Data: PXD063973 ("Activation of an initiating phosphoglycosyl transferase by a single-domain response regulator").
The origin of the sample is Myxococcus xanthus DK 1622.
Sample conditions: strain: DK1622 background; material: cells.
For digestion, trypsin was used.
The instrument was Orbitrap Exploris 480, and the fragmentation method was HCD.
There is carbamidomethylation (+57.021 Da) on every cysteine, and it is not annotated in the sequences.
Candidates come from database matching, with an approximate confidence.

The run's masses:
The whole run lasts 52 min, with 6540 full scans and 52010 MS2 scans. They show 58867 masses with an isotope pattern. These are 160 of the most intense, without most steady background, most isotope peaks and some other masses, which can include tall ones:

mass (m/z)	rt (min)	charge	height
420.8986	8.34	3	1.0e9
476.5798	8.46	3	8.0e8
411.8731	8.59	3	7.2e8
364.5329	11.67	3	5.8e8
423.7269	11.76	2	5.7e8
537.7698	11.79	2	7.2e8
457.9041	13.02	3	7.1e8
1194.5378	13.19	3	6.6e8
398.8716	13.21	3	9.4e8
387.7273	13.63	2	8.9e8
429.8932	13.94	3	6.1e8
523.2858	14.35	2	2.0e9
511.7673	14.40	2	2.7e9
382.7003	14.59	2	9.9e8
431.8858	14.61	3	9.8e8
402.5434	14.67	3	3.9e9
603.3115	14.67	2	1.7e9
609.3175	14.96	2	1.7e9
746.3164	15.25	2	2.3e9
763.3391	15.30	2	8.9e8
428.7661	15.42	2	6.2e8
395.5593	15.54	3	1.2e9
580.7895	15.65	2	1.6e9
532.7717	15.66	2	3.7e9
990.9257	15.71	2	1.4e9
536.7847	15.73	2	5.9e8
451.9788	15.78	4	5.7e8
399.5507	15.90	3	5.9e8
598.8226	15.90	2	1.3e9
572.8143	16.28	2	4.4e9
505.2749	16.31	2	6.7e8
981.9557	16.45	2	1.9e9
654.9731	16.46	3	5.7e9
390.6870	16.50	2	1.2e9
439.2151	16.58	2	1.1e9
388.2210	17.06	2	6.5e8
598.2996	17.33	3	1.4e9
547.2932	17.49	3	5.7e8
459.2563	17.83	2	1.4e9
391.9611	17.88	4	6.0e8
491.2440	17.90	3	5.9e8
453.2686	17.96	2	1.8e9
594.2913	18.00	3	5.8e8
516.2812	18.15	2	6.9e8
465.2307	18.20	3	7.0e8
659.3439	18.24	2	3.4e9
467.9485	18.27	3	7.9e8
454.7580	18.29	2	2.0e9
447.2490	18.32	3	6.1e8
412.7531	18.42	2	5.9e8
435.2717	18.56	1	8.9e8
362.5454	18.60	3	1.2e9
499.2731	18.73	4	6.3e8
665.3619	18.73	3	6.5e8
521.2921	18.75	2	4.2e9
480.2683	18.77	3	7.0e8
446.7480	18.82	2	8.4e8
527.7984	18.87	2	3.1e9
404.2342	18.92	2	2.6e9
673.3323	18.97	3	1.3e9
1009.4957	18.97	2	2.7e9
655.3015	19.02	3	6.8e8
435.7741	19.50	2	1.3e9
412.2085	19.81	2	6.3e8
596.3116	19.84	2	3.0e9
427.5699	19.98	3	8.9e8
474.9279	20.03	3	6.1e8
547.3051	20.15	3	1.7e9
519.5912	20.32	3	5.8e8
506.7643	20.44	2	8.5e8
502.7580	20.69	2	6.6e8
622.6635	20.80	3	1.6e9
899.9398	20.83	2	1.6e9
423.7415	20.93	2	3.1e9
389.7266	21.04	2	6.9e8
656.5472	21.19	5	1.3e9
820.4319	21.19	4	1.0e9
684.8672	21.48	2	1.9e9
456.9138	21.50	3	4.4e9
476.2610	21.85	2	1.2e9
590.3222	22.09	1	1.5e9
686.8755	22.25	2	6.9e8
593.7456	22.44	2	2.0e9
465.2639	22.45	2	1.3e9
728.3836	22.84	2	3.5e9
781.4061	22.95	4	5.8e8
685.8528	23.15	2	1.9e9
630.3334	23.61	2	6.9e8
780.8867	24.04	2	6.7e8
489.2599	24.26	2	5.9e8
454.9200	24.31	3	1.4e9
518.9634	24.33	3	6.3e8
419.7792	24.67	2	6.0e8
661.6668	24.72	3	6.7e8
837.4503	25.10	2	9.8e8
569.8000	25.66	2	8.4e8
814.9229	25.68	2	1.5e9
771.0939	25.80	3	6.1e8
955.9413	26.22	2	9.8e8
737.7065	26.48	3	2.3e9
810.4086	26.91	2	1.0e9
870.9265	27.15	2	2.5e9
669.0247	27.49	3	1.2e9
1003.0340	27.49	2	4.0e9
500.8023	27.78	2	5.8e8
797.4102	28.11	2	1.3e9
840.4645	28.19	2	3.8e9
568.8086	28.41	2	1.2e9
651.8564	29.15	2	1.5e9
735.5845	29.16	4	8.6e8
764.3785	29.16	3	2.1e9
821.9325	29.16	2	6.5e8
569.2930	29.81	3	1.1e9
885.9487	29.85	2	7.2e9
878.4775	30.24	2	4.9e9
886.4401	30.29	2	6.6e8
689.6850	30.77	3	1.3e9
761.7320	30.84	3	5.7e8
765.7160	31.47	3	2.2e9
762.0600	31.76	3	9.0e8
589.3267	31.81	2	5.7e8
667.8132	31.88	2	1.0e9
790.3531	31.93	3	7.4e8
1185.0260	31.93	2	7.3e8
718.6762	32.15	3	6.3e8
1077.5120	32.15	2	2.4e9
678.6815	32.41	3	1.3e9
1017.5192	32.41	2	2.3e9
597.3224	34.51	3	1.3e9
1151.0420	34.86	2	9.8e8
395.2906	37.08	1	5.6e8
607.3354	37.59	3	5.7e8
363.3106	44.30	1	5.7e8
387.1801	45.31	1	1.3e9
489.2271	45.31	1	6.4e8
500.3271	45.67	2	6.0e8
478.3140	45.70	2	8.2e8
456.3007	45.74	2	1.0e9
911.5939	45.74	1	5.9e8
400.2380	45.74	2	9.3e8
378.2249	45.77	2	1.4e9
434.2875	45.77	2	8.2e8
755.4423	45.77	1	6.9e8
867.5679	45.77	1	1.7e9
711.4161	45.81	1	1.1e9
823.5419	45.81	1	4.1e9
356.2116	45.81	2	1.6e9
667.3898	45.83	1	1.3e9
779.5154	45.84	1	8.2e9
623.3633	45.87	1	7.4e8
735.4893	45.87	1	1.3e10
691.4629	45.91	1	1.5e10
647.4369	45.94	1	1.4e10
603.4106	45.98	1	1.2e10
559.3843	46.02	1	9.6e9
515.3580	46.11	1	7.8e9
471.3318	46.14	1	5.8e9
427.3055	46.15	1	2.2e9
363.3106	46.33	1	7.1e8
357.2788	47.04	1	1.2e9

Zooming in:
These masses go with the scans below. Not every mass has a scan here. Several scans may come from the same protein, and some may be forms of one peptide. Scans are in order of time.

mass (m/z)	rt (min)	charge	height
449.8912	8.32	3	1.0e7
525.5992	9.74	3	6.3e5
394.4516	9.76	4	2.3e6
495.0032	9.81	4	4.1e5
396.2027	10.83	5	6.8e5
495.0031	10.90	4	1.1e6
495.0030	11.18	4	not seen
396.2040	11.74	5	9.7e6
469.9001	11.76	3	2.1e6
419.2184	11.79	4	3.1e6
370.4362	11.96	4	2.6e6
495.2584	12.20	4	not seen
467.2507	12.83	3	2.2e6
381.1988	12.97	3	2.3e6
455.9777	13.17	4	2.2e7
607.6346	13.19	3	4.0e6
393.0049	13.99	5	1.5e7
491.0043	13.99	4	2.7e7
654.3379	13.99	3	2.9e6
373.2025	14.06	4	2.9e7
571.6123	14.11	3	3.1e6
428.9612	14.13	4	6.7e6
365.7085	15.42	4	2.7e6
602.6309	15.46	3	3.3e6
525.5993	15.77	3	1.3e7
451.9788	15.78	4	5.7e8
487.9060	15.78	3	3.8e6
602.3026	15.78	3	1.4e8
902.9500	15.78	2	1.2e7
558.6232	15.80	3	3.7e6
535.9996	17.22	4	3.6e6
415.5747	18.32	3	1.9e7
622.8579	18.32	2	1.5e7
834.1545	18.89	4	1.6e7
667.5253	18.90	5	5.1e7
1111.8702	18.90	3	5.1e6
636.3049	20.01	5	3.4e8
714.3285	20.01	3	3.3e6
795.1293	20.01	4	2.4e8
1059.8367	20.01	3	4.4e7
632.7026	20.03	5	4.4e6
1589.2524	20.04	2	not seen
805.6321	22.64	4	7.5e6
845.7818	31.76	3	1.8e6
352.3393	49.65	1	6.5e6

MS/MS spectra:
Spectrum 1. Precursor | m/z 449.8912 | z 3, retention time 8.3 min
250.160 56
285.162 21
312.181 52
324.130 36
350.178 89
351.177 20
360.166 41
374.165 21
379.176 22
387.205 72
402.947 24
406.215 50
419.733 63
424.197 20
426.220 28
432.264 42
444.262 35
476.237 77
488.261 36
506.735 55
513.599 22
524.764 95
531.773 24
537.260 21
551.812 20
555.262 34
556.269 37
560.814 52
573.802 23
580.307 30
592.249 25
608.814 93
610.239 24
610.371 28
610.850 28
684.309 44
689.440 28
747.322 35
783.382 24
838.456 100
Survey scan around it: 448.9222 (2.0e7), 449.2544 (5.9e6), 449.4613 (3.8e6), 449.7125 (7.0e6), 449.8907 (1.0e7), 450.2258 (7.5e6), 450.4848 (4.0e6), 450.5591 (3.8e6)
What it could be:
1. MGPSHPATHGTVR (prob. 99%)
From: NADH-quinone oxidoreductase subunit D (nuoD, Q1D8S7)
Assigned peaks:
838.456 y8
608.814 y12^2
387.205 y11^3
419.733 y8^2
406.215 y12^3
432.264 y4
488.261 y9^2
580.307 y11^2
531.773 y10^2
379.176 int GPSH
285.162 y5^2

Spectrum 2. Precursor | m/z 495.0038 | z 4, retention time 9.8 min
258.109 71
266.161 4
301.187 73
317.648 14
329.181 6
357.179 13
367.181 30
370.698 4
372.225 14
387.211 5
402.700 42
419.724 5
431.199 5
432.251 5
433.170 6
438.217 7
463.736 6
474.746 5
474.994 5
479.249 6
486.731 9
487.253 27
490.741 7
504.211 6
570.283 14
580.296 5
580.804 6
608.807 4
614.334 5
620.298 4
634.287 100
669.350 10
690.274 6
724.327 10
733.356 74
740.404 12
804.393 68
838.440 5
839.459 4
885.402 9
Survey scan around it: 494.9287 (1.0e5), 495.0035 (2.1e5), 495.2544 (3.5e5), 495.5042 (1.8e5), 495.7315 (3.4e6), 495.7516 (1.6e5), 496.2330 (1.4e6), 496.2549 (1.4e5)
Against scan 1, this peptide measures about 629.33 Da heavier. Recurring here: scan 1's y8, y8^2, y11^2 and y12^2.
What it could be:
1. RMVINM[Oxidation]GPSHPATHGTVR (prob. 90%)
From: NADH-quinone oxidoreductase subunit D (nuoD, Q1D8S7)
Assigned peaks:
490.741 parent-NH3^4
479.249 y9-H2O^2
432.251 y4
580.296 y11^2
387.211 b3
838.440 y8
614.334 b5
419.724 y8^2
608.807 y12^2

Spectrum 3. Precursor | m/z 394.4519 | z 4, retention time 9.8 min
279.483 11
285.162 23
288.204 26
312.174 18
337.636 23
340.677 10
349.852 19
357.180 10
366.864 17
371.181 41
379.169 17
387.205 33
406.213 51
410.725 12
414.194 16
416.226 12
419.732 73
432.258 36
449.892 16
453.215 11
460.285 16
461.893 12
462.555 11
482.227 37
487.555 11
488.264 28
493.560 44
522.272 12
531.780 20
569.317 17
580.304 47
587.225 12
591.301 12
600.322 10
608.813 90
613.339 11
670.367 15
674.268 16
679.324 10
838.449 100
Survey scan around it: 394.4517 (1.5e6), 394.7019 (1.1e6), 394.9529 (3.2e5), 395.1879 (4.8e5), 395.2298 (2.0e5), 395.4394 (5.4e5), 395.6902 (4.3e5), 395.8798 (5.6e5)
Compared with scan 1, the neutral mass is about 227.13 Da heavier. The peaks in common include that scan's y8, y8^2, y9^2, y10^2, y11^2, y11^3, y12^2 and y12^3.
What it could be:
1. INMGPSHPATHGTVR (prob. 99%)
From: NADH-quinone oxidoreductase subunit D (nuoD, Q1D8S7)
Assigned peaks:
838.449 y8
608.813 y12^2
419.732 y8^2
406.213 y12^3
580.304 y11^2
432.258 y4
387.205 y11^3
488.264 y9^2
285.162 y5^2
531.780 y10^2
569.317 y5
449.892 y13^3
670.367 y6
410.725 y8-H2O^2
453.215 b9^2

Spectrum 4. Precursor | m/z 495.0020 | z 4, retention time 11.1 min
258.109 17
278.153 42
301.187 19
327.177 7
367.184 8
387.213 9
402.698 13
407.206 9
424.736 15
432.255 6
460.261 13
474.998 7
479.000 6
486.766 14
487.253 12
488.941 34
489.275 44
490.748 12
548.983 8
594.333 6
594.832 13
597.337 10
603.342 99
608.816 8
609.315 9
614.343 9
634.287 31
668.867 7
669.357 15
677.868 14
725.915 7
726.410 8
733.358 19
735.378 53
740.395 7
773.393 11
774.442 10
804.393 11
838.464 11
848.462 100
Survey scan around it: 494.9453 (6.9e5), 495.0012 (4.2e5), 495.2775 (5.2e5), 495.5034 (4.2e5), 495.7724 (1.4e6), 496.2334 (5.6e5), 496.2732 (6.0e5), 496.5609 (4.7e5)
The same precursor as scan 2. Shared peaks include that scan's b3, b5, y4 and y12^2.
What it could be:
1. RMVINM[Oxidation]GPSHPATHGTVR (prob. 90%)
From: NADH-quinone oxidoreductase subunit D (nuoD, Q1D8S7)
Assigned peaks:
490.748 parent-NH3^4
838.464 y8
609.315 y12^2 M+1
614.343 b5
387.213 b3
608.816 y12^2
327.177 y6-NH3^2
479.000 parent-CH4SO^4
432.255 y4
Likely co-fragmented peptide: DAAVM[Oxidation]DAPGK (2+), giving b3 258.109, y3 301.187, y5 487.253, y6 634.287, y7 733.358, y8 804.393

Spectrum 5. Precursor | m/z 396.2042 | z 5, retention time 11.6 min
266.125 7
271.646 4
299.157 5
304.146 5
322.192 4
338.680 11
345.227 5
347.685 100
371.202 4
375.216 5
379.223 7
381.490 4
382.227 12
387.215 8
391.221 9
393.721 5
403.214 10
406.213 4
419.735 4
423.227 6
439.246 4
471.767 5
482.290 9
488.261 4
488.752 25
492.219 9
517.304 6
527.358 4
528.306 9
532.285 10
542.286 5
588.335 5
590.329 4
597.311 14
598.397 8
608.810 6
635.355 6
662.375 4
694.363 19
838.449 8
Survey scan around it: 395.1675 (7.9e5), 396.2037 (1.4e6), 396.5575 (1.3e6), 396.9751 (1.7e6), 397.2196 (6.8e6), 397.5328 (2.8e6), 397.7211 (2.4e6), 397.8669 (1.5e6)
The same neutral mass as scan 2, at another charge, but 2 min later. A modification may sit on another residue here, which would move the fragments between the two sites. Shared peaks include that scan's y8, y8^2 and y12^2.
What it could be:
1. RM[Oxidation]VINMGPSHPATHGTVR (prob. 60%)
2. RMVINM[Oxidation]GPSHPATHGTVR (prob. 25%)
From: NADH-quinone oxidoreductase subunit D (nuoD, Q1D8S7)
Assigned peaks (top candidate):
403.214 b3
838.449 y8
608.810 y12^2
304.146 b2
375.216 a3
406.213 y12^3
419.735 y8^2
488.261 y9^2
371.202 y7^2

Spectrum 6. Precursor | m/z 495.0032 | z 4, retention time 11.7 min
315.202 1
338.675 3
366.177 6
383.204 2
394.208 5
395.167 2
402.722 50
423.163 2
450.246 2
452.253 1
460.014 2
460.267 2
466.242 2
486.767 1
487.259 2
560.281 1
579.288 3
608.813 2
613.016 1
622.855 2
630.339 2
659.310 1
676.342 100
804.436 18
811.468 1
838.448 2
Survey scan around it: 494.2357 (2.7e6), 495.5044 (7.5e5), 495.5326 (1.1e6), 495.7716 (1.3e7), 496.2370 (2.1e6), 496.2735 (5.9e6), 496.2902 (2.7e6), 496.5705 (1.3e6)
What it could be:
1. RM[Oxidation]VINMGPSHPATHGTVR (prob. 55%)
2. RMVINM[Oxidation]GPSHPATHGTVR (prob. 5%)
3. anything else (prob. 40%)
From: NADH-quinone oxidoreductase subunit D (nuoD, Q1D8S7), if the peptide is right
Assigned peaks (top candidate):
630.339 b5
608.813 y12^2
838.448 y8

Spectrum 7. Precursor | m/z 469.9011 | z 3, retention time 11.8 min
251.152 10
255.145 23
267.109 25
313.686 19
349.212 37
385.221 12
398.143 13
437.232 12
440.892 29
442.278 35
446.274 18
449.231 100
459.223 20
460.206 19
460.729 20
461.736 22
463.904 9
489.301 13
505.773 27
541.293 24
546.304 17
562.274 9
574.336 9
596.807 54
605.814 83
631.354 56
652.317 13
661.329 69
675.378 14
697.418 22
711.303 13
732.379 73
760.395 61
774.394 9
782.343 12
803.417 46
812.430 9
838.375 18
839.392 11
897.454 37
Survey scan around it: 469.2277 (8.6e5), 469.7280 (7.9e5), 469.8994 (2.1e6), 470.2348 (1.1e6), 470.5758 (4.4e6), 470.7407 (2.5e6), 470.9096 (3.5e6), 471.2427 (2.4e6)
What it could be:
1. HESELDAHLQTK (prob. 55%)
2. anything else (prob. 45%)
From: NADH-quinone oxidoreductase subunit D (nuoD, Q1D8S7), if the peptide is right
Assigned peaks:
267.109 b2
313.686 y5^2
460.206 b8^2
489.301 y4
711.303 b6
782.343 b7
463.904 parent-H2O^3
812.430 y7

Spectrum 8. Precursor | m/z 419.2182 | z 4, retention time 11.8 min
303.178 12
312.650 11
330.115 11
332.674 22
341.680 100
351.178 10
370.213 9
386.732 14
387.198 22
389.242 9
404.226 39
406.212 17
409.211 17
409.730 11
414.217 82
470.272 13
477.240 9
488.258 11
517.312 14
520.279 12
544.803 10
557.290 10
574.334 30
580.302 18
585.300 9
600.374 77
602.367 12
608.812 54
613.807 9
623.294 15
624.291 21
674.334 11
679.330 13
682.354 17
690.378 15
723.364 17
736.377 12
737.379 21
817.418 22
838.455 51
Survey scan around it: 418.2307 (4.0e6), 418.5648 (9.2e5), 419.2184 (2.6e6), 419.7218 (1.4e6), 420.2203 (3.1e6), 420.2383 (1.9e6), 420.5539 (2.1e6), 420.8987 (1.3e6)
Against scan 3, the neutral mass is about 99.07 Da heavier. Shared peaks include that scan's y8, y9^2, y11^2, y11^3, y12^2 and y12^3.
What it could be:
1. VINMGPSHPATHGTVR (prob. 70%)
2. anything else (prob. 30%)
From: NADH-quinone oxidoreductase subunit D (nuoD, Q1D8S7), if the peptide is right
Assigned peaks:
608.812 y12^2
838.455 y8
387.198 y11^3
580.302 y11^2
406.212 y12^3
674.334 y13^2
488.258 y9^2

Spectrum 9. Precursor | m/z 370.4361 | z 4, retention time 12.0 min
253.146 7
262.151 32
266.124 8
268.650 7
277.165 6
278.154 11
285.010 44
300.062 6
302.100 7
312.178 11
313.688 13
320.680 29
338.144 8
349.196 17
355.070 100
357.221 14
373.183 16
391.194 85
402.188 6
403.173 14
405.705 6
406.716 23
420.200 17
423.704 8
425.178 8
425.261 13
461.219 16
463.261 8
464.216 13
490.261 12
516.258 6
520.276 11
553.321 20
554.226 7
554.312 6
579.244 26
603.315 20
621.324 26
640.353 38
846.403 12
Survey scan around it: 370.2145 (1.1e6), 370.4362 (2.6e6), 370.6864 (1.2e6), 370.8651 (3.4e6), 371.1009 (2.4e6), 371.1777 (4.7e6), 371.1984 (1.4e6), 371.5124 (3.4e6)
What it could be:
1. AHESELDAHLQTK (prob. 65%)
2. anything else (prob. 35%)
From: NADH-quinone oxidoreductase subunit D (nuoD, Q1D8S7), if the peptide is right
Assigned peaks:
406.716 y7^2
313.688 y5^2
463.261 y8^2
338.144 b3
425.178 b4
554.226 b5

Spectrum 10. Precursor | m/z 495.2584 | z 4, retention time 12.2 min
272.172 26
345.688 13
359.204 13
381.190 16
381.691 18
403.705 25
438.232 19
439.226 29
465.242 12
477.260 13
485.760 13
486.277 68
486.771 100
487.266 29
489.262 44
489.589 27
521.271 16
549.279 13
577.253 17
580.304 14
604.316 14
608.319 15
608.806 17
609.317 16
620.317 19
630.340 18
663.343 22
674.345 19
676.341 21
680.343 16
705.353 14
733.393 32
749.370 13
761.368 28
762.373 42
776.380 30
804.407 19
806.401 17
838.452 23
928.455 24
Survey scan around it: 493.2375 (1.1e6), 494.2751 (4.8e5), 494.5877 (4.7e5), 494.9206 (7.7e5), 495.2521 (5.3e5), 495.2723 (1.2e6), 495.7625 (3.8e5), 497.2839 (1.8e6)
What it could be: no reliable match

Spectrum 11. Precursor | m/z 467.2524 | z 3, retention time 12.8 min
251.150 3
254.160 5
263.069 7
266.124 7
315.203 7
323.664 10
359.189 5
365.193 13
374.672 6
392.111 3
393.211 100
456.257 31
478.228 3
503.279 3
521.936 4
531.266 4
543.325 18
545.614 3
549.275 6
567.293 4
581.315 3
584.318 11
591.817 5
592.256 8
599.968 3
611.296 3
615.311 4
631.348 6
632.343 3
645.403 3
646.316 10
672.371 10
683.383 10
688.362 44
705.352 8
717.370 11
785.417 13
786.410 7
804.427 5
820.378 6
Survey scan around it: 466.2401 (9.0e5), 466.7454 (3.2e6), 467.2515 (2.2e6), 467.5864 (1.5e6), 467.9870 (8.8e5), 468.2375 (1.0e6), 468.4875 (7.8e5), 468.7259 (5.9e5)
What it could be:
1. AGHVPSPAVQPRPS (prob. 99%)
From: Sulfite reductase [NADPH] hemoprotein beta-component (cysI, Q1D9W9)
Assigned peaks:
456.257 y4
365.193 b4
717.370 b8
584.318 y5
683.383 y6
323.664 b7^2
266.124 b3
549.275 b6
359.189 b8^2
531.266 b6-H2O
567.293 y5-NH3

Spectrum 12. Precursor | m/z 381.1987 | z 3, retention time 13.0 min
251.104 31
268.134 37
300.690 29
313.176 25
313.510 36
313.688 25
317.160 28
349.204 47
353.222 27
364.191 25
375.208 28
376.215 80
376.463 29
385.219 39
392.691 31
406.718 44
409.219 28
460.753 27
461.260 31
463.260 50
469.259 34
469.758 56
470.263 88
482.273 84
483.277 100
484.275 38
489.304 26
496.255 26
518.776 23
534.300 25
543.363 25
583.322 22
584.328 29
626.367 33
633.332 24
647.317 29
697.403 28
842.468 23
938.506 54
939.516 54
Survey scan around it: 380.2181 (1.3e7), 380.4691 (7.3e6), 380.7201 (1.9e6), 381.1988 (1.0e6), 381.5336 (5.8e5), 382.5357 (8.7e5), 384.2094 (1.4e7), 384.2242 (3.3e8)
What it could be:
1. SELDAHLQTK (prob. 99%)
From: NADH-quinone oxidoreductase subunit D (nuoD, Q1D8S7)
Assigned peaks:
463.260 y8^2
349.204 y6^2
406.718 y7^2
626.367 y5
697.403 y6
489.304 y4
313.688 y5^2
518.776 y9-H2O^2

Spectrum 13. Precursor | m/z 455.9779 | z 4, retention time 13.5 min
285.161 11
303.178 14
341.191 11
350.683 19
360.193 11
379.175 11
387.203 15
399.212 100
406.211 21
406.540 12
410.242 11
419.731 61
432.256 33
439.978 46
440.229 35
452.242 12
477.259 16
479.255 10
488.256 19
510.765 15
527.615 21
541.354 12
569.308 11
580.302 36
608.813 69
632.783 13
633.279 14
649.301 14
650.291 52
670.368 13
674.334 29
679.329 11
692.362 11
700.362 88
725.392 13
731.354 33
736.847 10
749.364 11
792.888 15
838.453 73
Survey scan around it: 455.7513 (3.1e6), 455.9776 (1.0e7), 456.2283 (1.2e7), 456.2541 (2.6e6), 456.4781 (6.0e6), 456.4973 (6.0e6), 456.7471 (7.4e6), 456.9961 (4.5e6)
Relative to scan 4, the neutral mass is about 156.10 Da lighter. Shared peaks include that scan's y4, y8 and y12^2.
What it could be:
1. M[Oxidation]VINMGPSHPATHGTVR (prob. 98%)
From: NADH-quinone oxidoreductase subunit D (nuoD, Q1D8S7)
Assigned peaks:
838.453 y8
608.813 y12^2
419.731 y8^2
439.978 parent-CH4SO^4
580.302 y11^2
440.229 parent-CH4SO^4 M+1
432.256 y4
731.354 y14^2
674.334 y13^2
406.211 y12^3
488.256 y9^2
387.203 y11^3
670.368 y6
360.193 b3
410.242 b4-CH4SO
285.161 y5^2
379.175 int GPSH
479.255 y9-H2O^2

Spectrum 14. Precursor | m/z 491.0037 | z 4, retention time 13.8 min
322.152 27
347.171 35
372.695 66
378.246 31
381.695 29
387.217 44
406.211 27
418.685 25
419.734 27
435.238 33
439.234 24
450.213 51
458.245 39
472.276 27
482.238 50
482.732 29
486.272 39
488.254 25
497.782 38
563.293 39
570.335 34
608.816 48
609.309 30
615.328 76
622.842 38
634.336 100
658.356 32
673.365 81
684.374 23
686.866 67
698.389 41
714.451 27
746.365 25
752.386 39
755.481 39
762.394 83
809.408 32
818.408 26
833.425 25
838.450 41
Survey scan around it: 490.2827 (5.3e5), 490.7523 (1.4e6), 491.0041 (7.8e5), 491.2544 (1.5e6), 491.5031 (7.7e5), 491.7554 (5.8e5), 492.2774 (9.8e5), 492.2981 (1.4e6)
Against scan 4, the neutral mass is about 15.99 Da lighter. The peaks in common include that scan's b3, y8 and y12^2.
What it could be:
1. RMVINMGPSHPATHGTVR (prob. 60%)
2. anything else (prob. 40%)
From: NADH-quinone oxidoreductase subunit D (nuoD, Q1D8S7), if the peptide is right
Assigned peaks:
608.816 y12^2
387.217 b3
838.450 y8
406.211 y12^3
419.734 y8^2
488.254 y9^2

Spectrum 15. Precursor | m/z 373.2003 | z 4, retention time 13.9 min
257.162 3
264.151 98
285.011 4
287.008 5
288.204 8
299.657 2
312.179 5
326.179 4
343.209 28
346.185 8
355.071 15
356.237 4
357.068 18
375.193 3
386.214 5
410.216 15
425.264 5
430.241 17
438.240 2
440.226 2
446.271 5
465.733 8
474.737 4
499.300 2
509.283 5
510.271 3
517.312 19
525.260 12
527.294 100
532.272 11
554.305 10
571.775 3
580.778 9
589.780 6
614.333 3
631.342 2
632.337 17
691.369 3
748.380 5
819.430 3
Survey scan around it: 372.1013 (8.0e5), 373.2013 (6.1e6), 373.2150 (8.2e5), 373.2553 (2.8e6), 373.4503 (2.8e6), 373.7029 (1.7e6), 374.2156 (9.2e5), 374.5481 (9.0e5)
What it could be:
1. VVLETEAGHEIHR (prob. 99%)
From: DUF2914 domain-containing protein (MXAN_2025, Q1DAR9)
Assigned peaks:
410.216 y7^2
525.260 y9^2
554.305 y4
580.778 y10-H2O^2
346.185 y5^2
465.733 y8-H2O^2
589.780 y10^2
312.179 y2
748.380 y6
425.264 y3
474.737 y8^2
819.430 y7
691.369 y5

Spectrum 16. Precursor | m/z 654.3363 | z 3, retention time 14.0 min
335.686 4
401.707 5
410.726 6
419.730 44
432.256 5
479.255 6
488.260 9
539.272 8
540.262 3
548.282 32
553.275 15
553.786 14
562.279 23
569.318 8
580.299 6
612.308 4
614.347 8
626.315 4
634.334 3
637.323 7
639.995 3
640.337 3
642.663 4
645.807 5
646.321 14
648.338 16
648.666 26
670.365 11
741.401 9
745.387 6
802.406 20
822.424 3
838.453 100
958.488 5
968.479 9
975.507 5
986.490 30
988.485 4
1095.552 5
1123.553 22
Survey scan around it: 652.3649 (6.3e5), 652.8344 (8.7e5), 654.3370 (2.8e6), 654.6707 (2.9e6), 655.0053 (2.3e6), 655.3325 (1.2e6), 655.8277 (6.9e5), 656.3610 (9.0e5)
Against scan 4, this peptide measures about 15.99 Da lighter. Recurring here: scan 4's b5, y4 and y8.
What it could be:
1. RMVINMGPSHPATHGTVR (prob. 99%)
From: NADH-quinone oxidoreductase subunit D (nuoD, Q1D8S7)
Assigned peaks:
838.453 y8
419.730 y8^2
986.490 b9
648.666 parent-NH3^3
562.279 b10^2
1123.553 b10
802.406 b7
648.338 parent-H2O^3
553.275 b10-H2O^2
646.321 b12^2
670.365 y6
968.479 b9-H2O
488.260 y9^2
741.401 y7
614.347 b5
569.318 y5
637.323 b12-H2O^2
479.255 y9-H2O^2
410.726 y8-H2O^2
580.299 y11^2
745.387 b6
958.488 y9-NH3
432.256 y4
1095.552 a10
401.707 b7^2
975.507 y9
335.686 y6^2

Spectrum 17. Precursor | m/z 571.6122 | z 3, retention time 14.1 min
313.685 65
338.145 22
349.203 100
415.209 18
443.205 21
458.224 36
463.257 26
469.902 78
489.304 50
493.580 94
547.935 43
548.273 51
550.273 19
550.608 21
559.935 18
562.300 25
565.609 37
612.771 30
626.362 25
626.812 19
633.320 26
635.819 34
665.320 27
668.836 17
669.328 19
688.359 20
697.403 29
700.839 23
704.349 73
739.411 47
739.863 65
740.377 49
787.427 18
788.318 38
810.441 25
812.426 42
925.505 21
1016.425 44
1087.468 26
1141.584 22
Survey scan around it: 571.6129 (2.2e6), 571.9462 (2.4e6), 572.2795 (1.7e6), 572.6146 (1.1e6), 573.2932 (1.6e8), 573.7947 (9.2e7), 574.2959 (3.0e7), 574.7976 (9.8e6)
Relative to scan 12, this peptide measures about 571.24 Da heavier. The peaks in common include scan 12's y4, y5, y5^2, y6, y6^2 and y8^2.
What it could be:
1. AYAHESELDAHLQTK (prob. 99%)
From: NADH-quinone oxidoreductase subunit D (nuoD, Q1D8S7)
Assigned peaks:
349.203 y6^2
493.580 y13^3
469.902 y12^3
704.349 y12^2
739.863 y13^2
313.685 y5^2
548.273 y14^3 M+1
489.304 y4
1016.425 b9
547.935 y14^3
812.426 y7
788.318 b7
565.609 parent-H2O^3
635.819 y11^2
612.771 b11^2
697.403 y6
1087.468 b10
463.257 y8^2
626.362 y5
562.300 y10-H2O^2
1141.584 y10
338.145 int AHE
443.205 b4
925.505 y8
626.812 y11-H2O^2
415.209 a4

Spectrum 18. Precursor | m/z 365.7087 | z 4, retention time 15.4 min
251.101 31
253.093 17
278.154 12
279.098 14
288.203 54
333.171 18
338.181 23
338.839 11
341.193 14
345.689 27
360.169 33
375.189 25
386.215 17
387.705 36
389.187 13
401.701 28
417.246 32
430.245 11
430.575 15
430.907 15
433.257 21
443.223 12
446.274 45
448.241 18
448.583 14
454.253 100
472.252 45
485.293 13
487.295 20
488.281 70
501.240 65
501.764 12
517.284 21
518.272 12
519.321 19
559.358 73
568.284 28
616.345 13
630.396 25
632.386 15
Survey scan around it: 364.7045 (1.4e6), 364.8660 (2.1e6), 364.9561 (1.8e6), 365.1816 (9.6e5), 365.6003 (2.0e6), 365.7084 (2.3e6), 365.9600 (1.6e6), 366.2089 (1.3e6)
What it could be:
1. VADRPGAPHLTGLR (prob. 90%)
From: Sulfite reductase [NADPH] hemoprotein beta-component (cysI, Q1D9W9)
Assigned peaks:
454.253 y13^3
559.358 y5
288.203 y2
446.274 y4
430.907 y12^3 M+1
430.575 y12^3

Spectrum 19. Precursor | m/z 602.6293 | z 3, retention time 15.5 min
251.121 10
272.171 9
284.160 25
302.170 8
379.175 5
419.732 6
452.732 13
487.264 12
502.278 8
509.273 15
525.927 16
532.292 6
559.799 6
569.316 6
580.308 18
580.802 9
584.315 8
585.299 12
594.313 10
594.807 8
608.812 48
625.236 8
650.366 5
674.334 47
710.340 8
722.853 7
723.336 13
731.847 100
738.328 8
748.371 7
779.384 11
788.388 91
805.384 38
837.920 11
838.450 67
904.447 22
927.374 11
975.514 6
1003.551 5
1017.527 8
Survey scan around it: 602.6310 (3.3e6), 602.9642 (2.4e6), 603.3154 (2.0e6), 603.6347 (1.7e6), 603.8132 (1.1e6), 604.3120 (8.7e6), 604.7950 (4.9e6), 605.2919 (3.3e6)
Relative to scan 13, this peptide measures about 15.02 Da lighter. Shared peaks include scan 13's y8, y8^2, y11^2, y12^2 and y13^2.
What it could be:
1. MVIN[Deamidated]MGPSHPATHGTVR (prob. 99%)
From: NADH-quinone oxidoreductase subunit D (nuoD, Q1D8S7)
Assigned peaks:
731.847 y14^2
788.388 y15^2
838.450 y8
608.812 y12^2
674.334 y13^2
580.308 y11^2
525.927 y15^3
723.336 y14-NH3^2
837.920 y16^2
779.384 y15-H2O^2
975.514 y9
569.316 y5
419.732 y8^2
379.175 int GPSH

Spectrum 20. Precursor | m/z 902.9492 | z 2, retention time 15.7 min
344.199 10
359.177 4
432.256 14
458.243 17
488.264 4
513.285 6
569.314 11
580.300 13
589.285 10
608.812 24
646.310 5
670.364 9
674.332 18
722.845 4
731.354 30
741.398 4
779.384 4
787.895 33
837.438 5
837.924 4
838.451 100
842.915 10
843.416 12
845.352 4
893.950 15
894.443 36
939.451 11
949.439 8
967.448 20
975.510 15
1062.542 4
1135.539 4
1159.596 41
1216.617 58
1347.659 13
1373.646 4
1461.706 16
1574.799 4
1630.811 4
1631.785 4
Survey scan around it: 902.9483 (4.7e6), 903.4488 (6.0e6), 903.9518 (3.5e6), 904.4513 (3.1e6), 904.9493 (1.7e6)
Compared with scan 19, the neutral mass is about 0.98 Da lighter. Shared peaks include that scan's y5, y8, y9, y11^2, y12^2 and y13^2. Moved by the same mass, divided by the ion's charge: scan 19's y14^2 to 731.354, y15^2 to 787.895, y16^2 to 837.438.
What it could be:
1. MVINMGPSHPATHGTVR (prob. 99%)
From: NADH-quinone oxidoreductase subunit D (nuoD, Q1D8S7)
Assigned peaks:
838.451 y8
1216.617 y12
1159.596 y11
894.443 parent-NH3^2
787.895 y15^2
731.354 y14^2
608.812 y12^2
967.448 b9
674.332 y13^2
458.243 b4
1461.706 y14
975.510 y9
893.950 parent-H2O^2
432.256 y4
580.300 y11^2
1347.659 y13
939.451 a9
569.314 y5
589.285 b5
344.199 b3
670.364 y6
949.439 b9-H2O
837.438 y16^2
646.310 b6
1574.799 y15
741.398 y7
1373.646 b13
722.845 y14-NH3^2
1135.539 b11
779.384 y15-NH3^2
1062.542 y10
359.177 int INM
488.264 y9^2

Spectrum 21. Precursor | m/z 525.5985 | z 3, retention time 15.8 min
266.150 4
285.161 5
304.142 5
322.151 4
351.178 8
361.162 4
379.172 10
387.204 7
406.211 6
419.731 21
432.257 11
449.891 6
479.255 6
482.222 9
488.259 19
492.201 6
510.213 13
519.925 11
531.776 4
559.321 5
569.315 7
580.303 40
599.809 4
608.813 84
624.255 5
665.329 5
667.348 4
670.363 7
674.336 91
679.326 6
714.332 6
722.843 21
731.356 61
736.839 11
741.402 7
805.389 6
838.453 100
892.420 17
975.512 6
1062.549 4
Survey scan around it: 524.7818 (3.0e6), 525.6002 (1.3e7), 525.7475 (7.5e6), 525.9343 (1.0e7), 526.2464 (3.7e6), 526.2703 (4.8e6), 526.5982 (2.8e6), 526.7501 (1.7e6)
Same neutral mass as scan 3, in a different charge state, but 6 min later. Recurring here: scan 3's y8, y8^2, y9^2, y10^2, y11^2, y12^2, y12^3 and y13^3.
What it could be:
1. INMGPSHPATHGTVR (prob. 99%)
From: NADH-quinone oxidoreductase subunit D (nuoD, Q1D8S7)
Assigned peaks:
838.453 y8
674.336 y13^2
608.813 y12^2
731.356 y14^2
580.303 y11^2
722.843 y14-NH3^2
419.731 y8^2
488.259 y9^2
432.257 y4
519.925 parent-NH3^3
379.172 int GPSH
569.315 y5
670.363 y6
741.402 y7
975.512 y9
479.255 y9-H2O^2
406.211 y12^3
449.891 y13^3
285.161 y5^2
665.329 y13-H2O^2
304.142 int PSH-H2O
531.776 y10^2
322.151 int PSH
599.809 y12-H2O^2
1062.549 y10

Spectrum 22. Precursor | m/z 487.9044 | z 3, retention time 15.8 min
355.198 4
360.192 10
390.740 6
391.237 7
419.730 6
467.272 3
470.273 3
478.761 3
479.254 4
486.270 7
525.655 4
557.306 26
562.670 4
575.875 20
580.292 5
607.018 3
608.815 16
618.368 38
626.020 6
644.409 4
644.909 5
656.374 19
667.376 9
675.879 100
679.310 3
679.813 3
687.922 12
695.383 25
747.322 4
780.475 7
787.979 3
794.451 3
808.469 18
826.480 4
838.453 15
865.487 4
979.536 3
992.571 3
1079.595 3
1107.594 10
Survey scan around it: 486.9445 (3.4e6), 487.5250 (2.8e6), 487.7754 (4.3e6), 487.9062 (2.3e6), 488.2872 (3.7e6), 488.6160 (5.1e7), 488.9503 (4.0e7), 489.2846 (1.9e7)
Relative to scan 21, this peptide measures about 113.08 Da lighter. The two peak together, so the shorter may have broken off the longer in the ion source. Shared peaks include that scan's y8, y8^2, y11^2 and y12^2.
What it could be:
1. NMGPSHPATHGTVR (prob. 55%)
2. anything else (prob. 45%)
From: NADH-quinone oxidoreductase subunit D (nuoD, Q1D8S7), if the peptide is right
Assigned peaks:
608.815 y12^2
838.453 y8
419.730 y8^2
580.292 y11^2
479.254 y9-H2O^2

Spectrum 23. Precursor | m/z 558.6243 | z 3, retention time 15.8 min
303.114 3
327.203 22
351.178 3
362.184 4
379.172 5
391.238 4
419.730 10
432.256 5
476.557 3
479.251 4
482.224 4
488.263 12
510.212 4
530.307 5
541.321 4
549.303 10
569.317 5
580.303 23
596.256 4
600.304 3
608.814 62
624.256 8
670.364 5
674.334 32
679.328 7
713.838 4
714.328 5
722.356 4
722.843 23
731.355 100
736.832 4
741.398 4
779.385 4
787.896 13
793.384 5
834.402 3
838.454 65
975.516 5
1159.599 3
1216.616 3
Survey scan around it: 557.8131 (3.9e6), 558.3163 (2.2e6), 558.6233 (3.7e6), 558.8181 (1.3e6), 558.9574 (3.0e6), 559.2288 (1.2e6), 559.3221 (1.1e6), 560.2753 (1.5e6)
Against scan 3, the neutral mass is about 99.07 Da heavier. The peaks in common include scan 3's y4, y5, y6, y8, y8^2, y9^2, y11^2 and y12^2.
What it could be:
1. VINMGPSHPATHGTVR (prob. 99%)
From: NADH-quinone oxidoreductase subunit D (nuoD, Q1D8S7)
Assigned peaks:
731.355 y14^2
838.454 y8
608.814 y12^2
674.334 y13^2
580.303 y11^2
722.843 y14-NH3^2
327.203 b3
787.896 y15^2
488.263 y9^2
419.730 y8^2
379.172 int GPSH
975.516 y9
569.317 y5
432.256 y4
670.364 y6
722.356 y14-H2O^2
779.385 y15-NH3^2
741.398 y7
479.251 y9-H2O^2
1216.616 y12
1159.599 y11
600.304 y12-NH3^2
303.114 int NMG

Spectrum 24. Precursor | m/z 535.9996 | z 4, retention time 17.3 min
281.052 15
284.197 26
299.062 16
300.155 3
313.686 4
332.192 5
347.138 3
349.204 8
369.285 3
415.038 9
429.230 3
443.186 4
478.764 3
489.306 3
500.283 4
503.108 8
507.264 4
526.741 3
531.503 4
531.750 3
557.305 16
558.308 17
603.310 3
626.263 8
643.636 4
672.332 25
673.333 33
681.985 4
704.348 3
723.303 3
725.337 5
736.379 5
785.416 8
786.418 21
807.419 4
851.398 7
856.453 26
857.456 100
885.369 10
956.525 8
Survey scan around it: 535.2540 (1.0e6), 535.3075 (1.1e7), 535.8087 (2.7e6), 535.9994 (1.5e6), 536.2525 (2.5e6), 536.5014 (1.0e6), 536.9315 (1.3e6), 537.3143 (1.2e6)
Compared with scan 17, this peptide measures about 428.15 Da heavier. Recurring here: that scan's y4, y5^2, y6^2 and y12^2.
What it could be:
1. PDTDAYAHESELDAHLQTK (prob. 75%)
2. anything else (prob. 25%)
From: NADH-quinone oxidoreductase subunit D (nuoD, Q1D8S7), if the peptide is right
Assigned peaks:
349.204 y6^2
681.985 y18^3
643.636 y17^3
313.686 y5^2
531.503 parent-H2O^4
704.348 y12^2
489.306 y4
531.750 parent-NH3^4

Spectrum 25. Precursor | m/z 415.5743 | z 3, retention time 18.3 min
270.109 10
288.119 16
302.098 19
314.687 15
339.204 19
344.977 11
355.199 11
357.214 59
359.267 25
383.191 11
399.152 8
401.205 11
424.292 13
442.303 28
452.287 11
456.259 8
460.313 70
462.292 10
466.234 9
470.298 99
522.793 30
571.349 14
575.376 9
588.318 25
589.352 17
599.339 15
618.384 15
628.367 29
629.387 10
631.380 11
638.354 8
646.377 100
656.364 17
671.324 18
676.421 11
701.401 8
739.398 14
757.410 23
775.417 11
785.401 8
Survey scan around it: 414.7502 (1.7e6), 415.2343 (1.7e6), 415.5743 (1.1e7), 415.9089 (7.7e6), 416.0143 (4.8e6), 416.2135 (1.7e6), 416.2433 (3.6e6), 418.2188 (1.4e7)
What it could be:
1. KVELEGETIVK (prob. 99%)
From: NADH-quinone oxidoreductase subunit D (nuoD, Q1D8S7)
Assigned peaks:
646.377 y6
470.298 b4
460.313 y4
357.214 b3
628.367 y6-H2O
442.303 y4-H2O
359.267 y3
757.410 y7-H2O
339.204 b3-H2O
656.364 b6
589.352 y5
288.119 int GET
599.339 b5
314.687 y6-H2O^2
571.349 y5-H2O
452.287 b4-H2O
775.417 y7
401.205 int GETI
270.109 int GET-H2O
785.401 b7
638.354 b6-H2O

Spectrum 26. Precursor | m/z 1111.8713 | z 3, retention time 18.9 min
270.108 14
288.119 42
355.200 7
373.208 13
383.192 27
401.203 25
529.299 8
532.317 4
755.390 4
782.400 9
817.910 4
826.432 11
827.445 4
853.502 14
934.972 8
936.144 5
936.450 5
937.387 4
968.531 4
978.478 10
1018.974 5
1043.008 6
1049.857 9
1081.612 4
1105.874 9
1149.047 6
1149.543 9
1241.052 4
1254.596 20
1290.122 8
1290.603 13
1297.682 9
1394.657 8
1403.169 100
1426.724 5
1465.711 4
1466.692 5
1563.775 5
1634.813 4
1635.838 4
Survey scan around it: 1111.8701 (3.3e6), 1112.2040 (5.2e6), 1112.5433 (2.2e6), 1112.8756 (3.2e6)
What it could be:
1. ADTLKPEAPNPDTDAYAHESELDAHLQTKR (prob. 99%)
From: NADH-quinone oxidoreductase subunit D (nuoD, Q1D8S7)
Assigned peaks:
1403.169 y25^2
288.119 b3
383.192 b4-H2O
401.203 b4
1254.596 y22^2
853.502 y7
270.108 b3-H2O
373.208 a4
826.432 b8
1105.874 parent-H2O^3
1297.682 y11
1149.543 y20^2 M+1
1049.857 y28^3
782.400 y13^2
529.299 b5
1290.122 y23^2
934.972 y16^2
1394.657 y25-NH3^2
355.200 int KPE
1043.008 y18^2
1149.047 y20^2
1426.724 y12
1563.775 y13
1018.974 b19^2
1081.612 y9
532.317 y4
755.390 b7
817.910 y14^2
1241.052 b23^2
968.531 y8
1634.813 y14

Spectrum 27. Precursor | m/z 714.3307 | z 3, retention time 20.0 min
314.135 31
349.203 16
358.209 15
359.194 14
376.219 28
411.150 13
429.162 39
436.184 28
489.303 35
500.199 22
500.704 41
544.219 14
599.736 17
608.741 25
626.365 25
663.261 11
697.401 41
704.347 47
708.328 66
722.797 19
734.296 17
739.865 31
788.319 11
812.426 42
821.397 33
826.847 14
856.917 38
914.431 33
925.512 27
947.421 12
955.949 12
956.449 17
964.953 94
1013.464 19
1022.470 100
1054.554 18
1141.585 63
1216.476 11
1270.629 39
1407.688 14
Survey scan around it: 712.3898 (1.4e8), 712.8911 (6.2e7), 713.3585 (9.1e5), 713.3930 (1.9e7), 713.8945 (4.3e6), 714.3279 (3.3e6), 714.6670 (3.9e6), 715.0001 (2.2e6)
Relative to scan 17, the neutral mass is about 428.16 Da heavier. Shared peaks include that scan's y5, y6, y6^2, y7, y8, y10, y12^2 and y13^2. Moved by the same mass, divided by the ion's charge: scan 17's b7 to 1216.476 (b11 here), b11^2 to 826.847 (b15^2 here).
What it could be:
1. PDTDAYAHESELDAHLQTK (prob. 99%)
From: NADH-quinone oxidoreductase subunit D (nuoD, Q1D8S7)
Assigned peaks:
1022.470 y18^2
964.953 y17^2
708.328 parent-H2O^3
1141.585 y10
704.347 y12^2
812.426 y7
697.401 y6
500.704 b9^2
1270.629 y11
429.162 b4
856.917 y15^2
489.303 y4
914.431 y16^2
821.397 y14^2
314.135 b3
739.865 y13^2
436.184 b8^2
376.219 y3
925.512 y8
626.365 y5
608.741 b11^2
500.199 b5
1013.464 y18-H2O^2
722.797 b13^2
1054.554 y9
599.736 b11-H2O^2
734.296 b7
956.449 y17-NH3^2
349.203 y6^2
358.209 y3-H2O
359.194 y3-NH3
1407.688 y12
826.847 b15^2
544.219 b10^2
411.150 b4-H2O
955.949 y17-H2O^2
947.421 b17^2
663.261 b6
1216.476 b11

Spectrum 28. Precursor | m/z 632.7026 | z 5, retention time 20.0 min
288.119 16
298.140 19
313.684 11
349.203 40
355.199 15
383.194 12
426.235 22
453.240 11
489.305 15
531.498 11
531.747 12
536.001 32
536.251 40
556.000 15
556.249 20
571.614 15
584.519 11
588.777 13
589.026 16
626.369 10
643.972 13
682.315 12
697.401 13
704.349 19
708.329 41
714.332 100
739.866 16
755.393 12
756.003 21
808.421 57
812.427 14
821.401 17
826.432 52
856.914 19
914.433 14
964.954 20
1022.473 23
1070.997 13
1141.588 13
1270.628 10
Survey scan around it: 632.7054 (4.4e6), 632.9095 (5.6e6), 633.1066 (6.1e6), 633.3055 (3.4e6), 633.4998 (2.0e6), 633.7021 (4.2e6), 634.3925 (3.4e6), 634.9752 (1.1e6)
What it could be: unidentified

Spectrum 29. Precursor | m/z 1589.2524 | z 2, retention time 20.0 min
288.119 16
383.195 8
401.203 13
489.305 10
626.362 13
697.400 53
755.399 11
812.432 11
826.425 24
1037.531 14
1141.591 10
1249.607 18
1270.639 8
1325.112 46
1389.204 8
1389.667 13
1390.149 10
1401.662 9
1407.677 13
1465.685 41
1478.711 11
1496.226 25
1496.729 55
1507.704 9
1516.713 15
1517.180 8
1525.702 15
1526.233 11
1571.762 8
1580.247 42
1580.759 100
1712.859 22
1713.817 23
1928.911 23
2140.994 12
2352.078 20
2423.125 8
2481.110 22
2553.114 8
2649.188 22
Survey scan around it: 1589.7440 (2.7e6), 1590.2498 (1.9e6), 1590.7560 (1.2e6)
Compared with scan 26, this peptide measures about 156.10 Da lighter. Shared peaks include that scan's b3, b4, b7 and b8. Moved by the same mass: that scan's y7 to 697.400 (y6 here), y8 to 812.432 (y7 here), y11 to 1141.591 (y10 here), y12 to 1270.639 (y11 here), y13 to 1407.677 (y12 here).
What it could be:
1. ADTLKPEAPNPDTDAYAHESELDAHLQTK (prob. 99%)
From: NADH-quinone oxidoreductase subunit D (nuoD, Q1D8S7)
Assigned peaks:
1580.759 parent-NH3^2
1496.729 y27^2 M+1
697.400 y6
1325.112 y24^2
1580.247 parent-H2O^2
1465.685 b14
1496.226 y27^2
826.425 b8
1928.911 y17
2649.188 y24
2481.110 b23
2352.078 y21
1249.607 b12
288.119 b3
1037.531 b10
1407.677 y12
626.362 b6
401.203 b4
1389.667 y12-H2O
2140.994 y19
755.399 b7
1478.711 y13
812.432 y7
489.305 y4
1141.591 y10
1401.662 b26^2
1507.704 b28-NH3^2
1270.639 y11
2423.125 y22
383.195 b4-H2O

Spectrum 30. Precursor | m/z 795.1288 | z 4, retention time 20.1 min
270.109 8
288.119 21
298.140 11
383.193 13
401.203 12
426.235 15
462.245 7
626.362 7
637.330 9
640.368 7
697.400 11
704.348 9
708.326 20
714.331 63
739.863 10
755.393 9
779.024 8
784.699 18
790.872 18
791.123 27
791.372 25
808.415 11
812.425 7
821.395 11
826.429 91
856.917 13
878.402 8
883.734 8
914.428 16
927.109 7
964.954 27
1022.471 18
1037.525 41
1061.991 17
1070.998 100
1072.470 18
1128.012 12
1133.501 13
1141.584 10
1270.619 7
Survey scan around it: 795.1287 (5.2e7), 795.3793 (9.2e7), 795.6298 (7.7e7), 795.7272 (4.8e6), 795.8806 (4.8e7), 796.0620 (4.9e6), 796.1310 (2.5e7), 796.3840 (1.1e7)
Same neutral mass as scan 29, in a different charge state and at about the same time. The peaks in common include that scan's b4, b7, b8, b10, y6, y7, y10 and y11.
What it could be:
1. ADTLKPEAPNPDTDAYAHESELDAHLQTK (prob. 99%)
From: NADH-quinone oxidoreductase subunit D (nuoD, Q1D8S7)
Assigned peaks:
1070.998 y19^2
826.429 b8
714.331 y19^3
1037.525 b10
964.954 y17^2
791.123 parent-NH3^4 M+1
791.372 parent-NH3^4 M+2
288.119 b3
790.872 parent-NH3^4
1022.471 y18^2
784.699 y21^3
1061.991 y19-H2O^2
914.428 y16^2
426.235 int KPEA
856.917 y15^2
383.193 b4-H2O
401.203 b4
1128.012 y20^2
821.395 y14^2
298.140 int PEA
808.415 b8-H2O
697.400 y6
1141.584 y10
739.863 y13^2
704.348 y12^2
755.393 b7
883.734 y24^3
270.109 b3-H2O
1270.619 y11
812.425 y7
462.245 b9^2

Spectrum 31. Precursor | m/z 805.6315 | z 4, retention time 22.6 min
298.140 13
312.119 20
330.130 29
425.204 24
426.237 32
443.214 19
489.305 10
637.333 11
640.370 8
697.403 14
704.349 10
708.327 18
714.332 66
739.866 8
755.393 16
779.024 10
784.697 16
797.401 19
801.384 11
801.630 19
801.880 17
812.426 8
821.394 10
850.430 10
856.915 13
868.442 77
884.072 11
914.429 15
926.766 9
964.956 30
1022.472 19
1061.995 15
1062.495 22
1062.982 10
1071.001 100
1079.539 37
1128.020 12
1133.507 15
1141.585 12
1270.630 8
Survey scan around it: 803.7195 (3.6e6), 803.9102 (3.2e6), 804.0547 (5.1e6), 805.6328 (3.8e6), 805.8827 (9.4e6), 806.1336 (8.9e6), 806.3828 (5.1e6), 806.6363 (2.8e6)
Against scan 29, the neutral mass is about 42.01 Da heavier. Recurring here: scan 29's y4, y6, y7, y10 and y11. Moved by the same mass: scan 29's b3 to 330.130, b4 to 443.214, b7 to 797.401, b8 to 868.442, b10 to 1079.539.
What it could be:
1. [Acetyl]-ADTLKPEAPNPDTDAYAHESELDAHLQTK (prob. 99%)
From: NADH-quinone oxidoreductase subunit D (nuoD, Q1D8S7)
Assigned peaks:
1071.001 y19^2
868.442 b8
714.332 y19^3
1079.539 b10
426.237 int KPEA
964.956 y17^2
330.130 b3
425.204 b4-H2O
1062.495 y19-H2O^2 M+1
312.119 b3-H2O
443.214 b4
1022.472 y18^2
801.630 parent-NH3^4 M+1
797.401 b7
801.880 parent-NH3^4 M+2
784.697 y21^3
1061.995 y19-H2O^2
914.429 y16^2
697.403 y6
298.140 int PEA
856.915 y15^2
1128.020 y20^2
1141.585 y10
801.384 parent-NH3^4
850.430 b8-H2O
704.349 y12^2
489.305 y4
821.394 y14^2
1270.630 y11
812.426 y7
739.866 y13^2

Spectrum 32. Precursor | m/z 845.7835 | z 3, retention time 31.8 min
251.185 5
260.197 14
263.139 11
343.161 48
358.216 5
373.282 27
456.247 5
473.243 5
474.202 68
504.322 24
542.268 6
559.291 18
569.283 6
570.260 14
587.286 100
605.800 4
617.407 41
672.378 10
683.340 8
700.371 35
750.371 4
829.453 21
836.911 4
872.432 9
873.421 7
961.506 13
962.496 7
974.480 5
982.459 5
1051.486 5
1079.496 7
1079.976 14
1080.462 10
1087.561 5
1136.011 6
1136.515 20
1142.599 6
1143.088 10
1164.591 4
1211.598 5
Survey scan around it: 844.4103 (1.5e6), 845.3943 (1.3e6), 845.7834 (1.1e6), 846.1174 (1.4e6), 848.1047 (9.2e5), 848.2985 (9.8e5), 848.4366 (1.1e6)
What it could be: unidentified

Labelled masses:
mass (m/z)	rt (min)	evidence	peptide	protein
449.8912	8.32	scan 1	MGPSHPATHGTVR	nuoD
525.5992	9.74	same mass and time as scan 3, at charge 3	INMGPSHPATHGTVR	nuoD
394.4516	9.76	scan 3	INMGPSHPATHGTVR	nuoD
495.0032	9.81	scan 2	RMVINM[Oxidation]GPSHPATHGTVR	nuoD
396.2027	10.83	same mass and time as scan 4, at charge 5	RMVINM[Oxidation]GPSHPATHGTVR	nuoD
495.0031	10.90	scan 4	RMVINM[Oxidation]GPSHPATHGTVR	nuoD
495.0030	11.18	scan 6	RM[Oxidation]VINMGPSHPATHGTVR (uncertain)	nuoD, if the peptide is right
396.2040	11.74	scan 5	RM[Oxidation]VINMGPSHPATHGTVR (site uncertain)	nuoD
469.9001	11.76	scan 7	HESELDAHLQTK (uncertain)	nuoD, if the peptide is right
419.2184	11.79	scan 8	VINMGPSHPATHGTVR (uncertain)	nuoD, if the peptide is right
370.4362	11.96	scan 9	AHESELDAHLQTK (uncertain)	nuoD, if the peptide is right
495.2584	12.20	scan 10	unknown	-
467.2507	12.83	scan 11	AGHVPSPAVQPRPS	cysI
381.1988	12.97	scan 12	SELDAHLQTK	nuoD
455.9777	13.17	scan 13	M[Oxidation]VINMGPSHPATHGTVR	nuoD
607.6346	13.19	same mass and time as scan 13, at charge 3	M[Oxidation]VINMGPSHPATHGTVR	nuoD
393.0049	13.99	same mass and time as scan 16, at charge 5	RMVINMGPSHPATHGTVR	nuoD
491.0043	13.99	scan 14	RMVINMGPSHPATHGTVR (uncertain)	nuoD, if the peptide is right
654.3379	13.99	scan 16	RMVINMGPSHPATHGTVR	nuoD
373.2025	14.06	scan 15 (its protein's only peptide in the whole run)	VVLETEAGHEIHR	DUF2914 domain-containing protein (Q1DAR9) (rests on one peptide)
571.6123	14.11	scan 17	AYAHESELDAHLQTK	nuoD
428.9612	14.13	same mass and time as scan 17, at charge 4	AYAHESELDAHLQTK	nuoD
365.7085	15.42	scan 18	VADRPGAPHLTGLR	cysI
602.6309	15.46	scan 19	MVIN[Deamidated]MGPSHPATHGTVR	nuoD
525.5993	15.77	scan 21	INMGPSHPATHGTVR	nuoD
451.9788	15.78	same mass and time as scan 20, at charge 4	MVINMGPSHPATHGTVR	nuoD
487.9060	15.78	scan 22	NMGPSHPATHGTVR (uncertain)	nuoD, if the peptide is right
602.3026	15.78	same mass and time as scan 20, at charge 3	MVINMGPSHPATHGTVR	nuoD
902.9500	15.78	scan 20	MVINMGPSHPATHGTVR	nuoD
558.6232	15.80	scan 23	VINMGPSHPATHGTVR	nuoD
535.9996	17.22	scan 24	PDTDAYAHESELDAHLQTK (uncertain)	nuoD, if the peptide is right
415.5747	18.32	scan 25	KVELEGETIVK	nuoD
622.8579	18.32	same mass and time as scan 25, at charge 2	KVELEGETIVK	nuoD
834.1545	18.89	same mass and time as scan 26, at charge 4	ADTLKPEAPNPDTDAYAHESELDAHLQTKR	nuoD
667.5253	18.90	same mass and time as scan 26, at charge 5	ADTLKPEAPNPDTDAYAHESELDAHLQTKR	nuoD
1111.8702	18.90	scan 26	ADTLKPEAPNPDTDAYAHESELDAHLQTKR	nuoD
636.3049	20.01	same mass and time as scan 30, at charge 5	ADTLKPEAPNPDTDAYAHESELDAHLQTK	nuoD
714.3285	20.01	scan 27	PDTDAYAHESELDAHLQTK	nuoD
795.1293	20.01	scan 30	ADTLKPEAPNPDTDAYAHESELDAHLQTK	nuoD
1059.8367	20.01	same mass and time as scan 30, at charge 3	ADTLKPEAPNPDTDAYAHESELDAHLQTK	nuoD
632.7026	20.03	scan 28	unknown	-
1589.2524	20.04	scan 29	ADTLKPEAPNPDTDAYAHESELDAHLQTK	nuoD
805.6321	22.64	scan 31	[Acetyl]-ADTLKPEAPNPDTDAYAHESELDAHLQTK	nuoD
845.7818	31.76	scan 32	unknown	-
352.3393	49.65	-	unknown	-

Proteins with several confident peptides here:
- Scans 1, 2, 3, 4, 5, 12, 13, 16, 17, 19, 20, 21, 23, 25, 26, 27, 29, 30 and 31: 11 peptides of NADH-quinone oxidoreductase subunit D (nuoD, Q1D8S7). These scans cover residues 2-48 and 50-60 of its 415 residues. Scans 6, 7, 8, 9, 14, 22 and 24 may belong here too.
- Scans 11 and 18: 2 peptides of Sulfite reductase [NADPH] hemoprotein beta-component (cysI, Q1D9W9). These scans cover residues 359-372 and 549-562 of its 562 residues.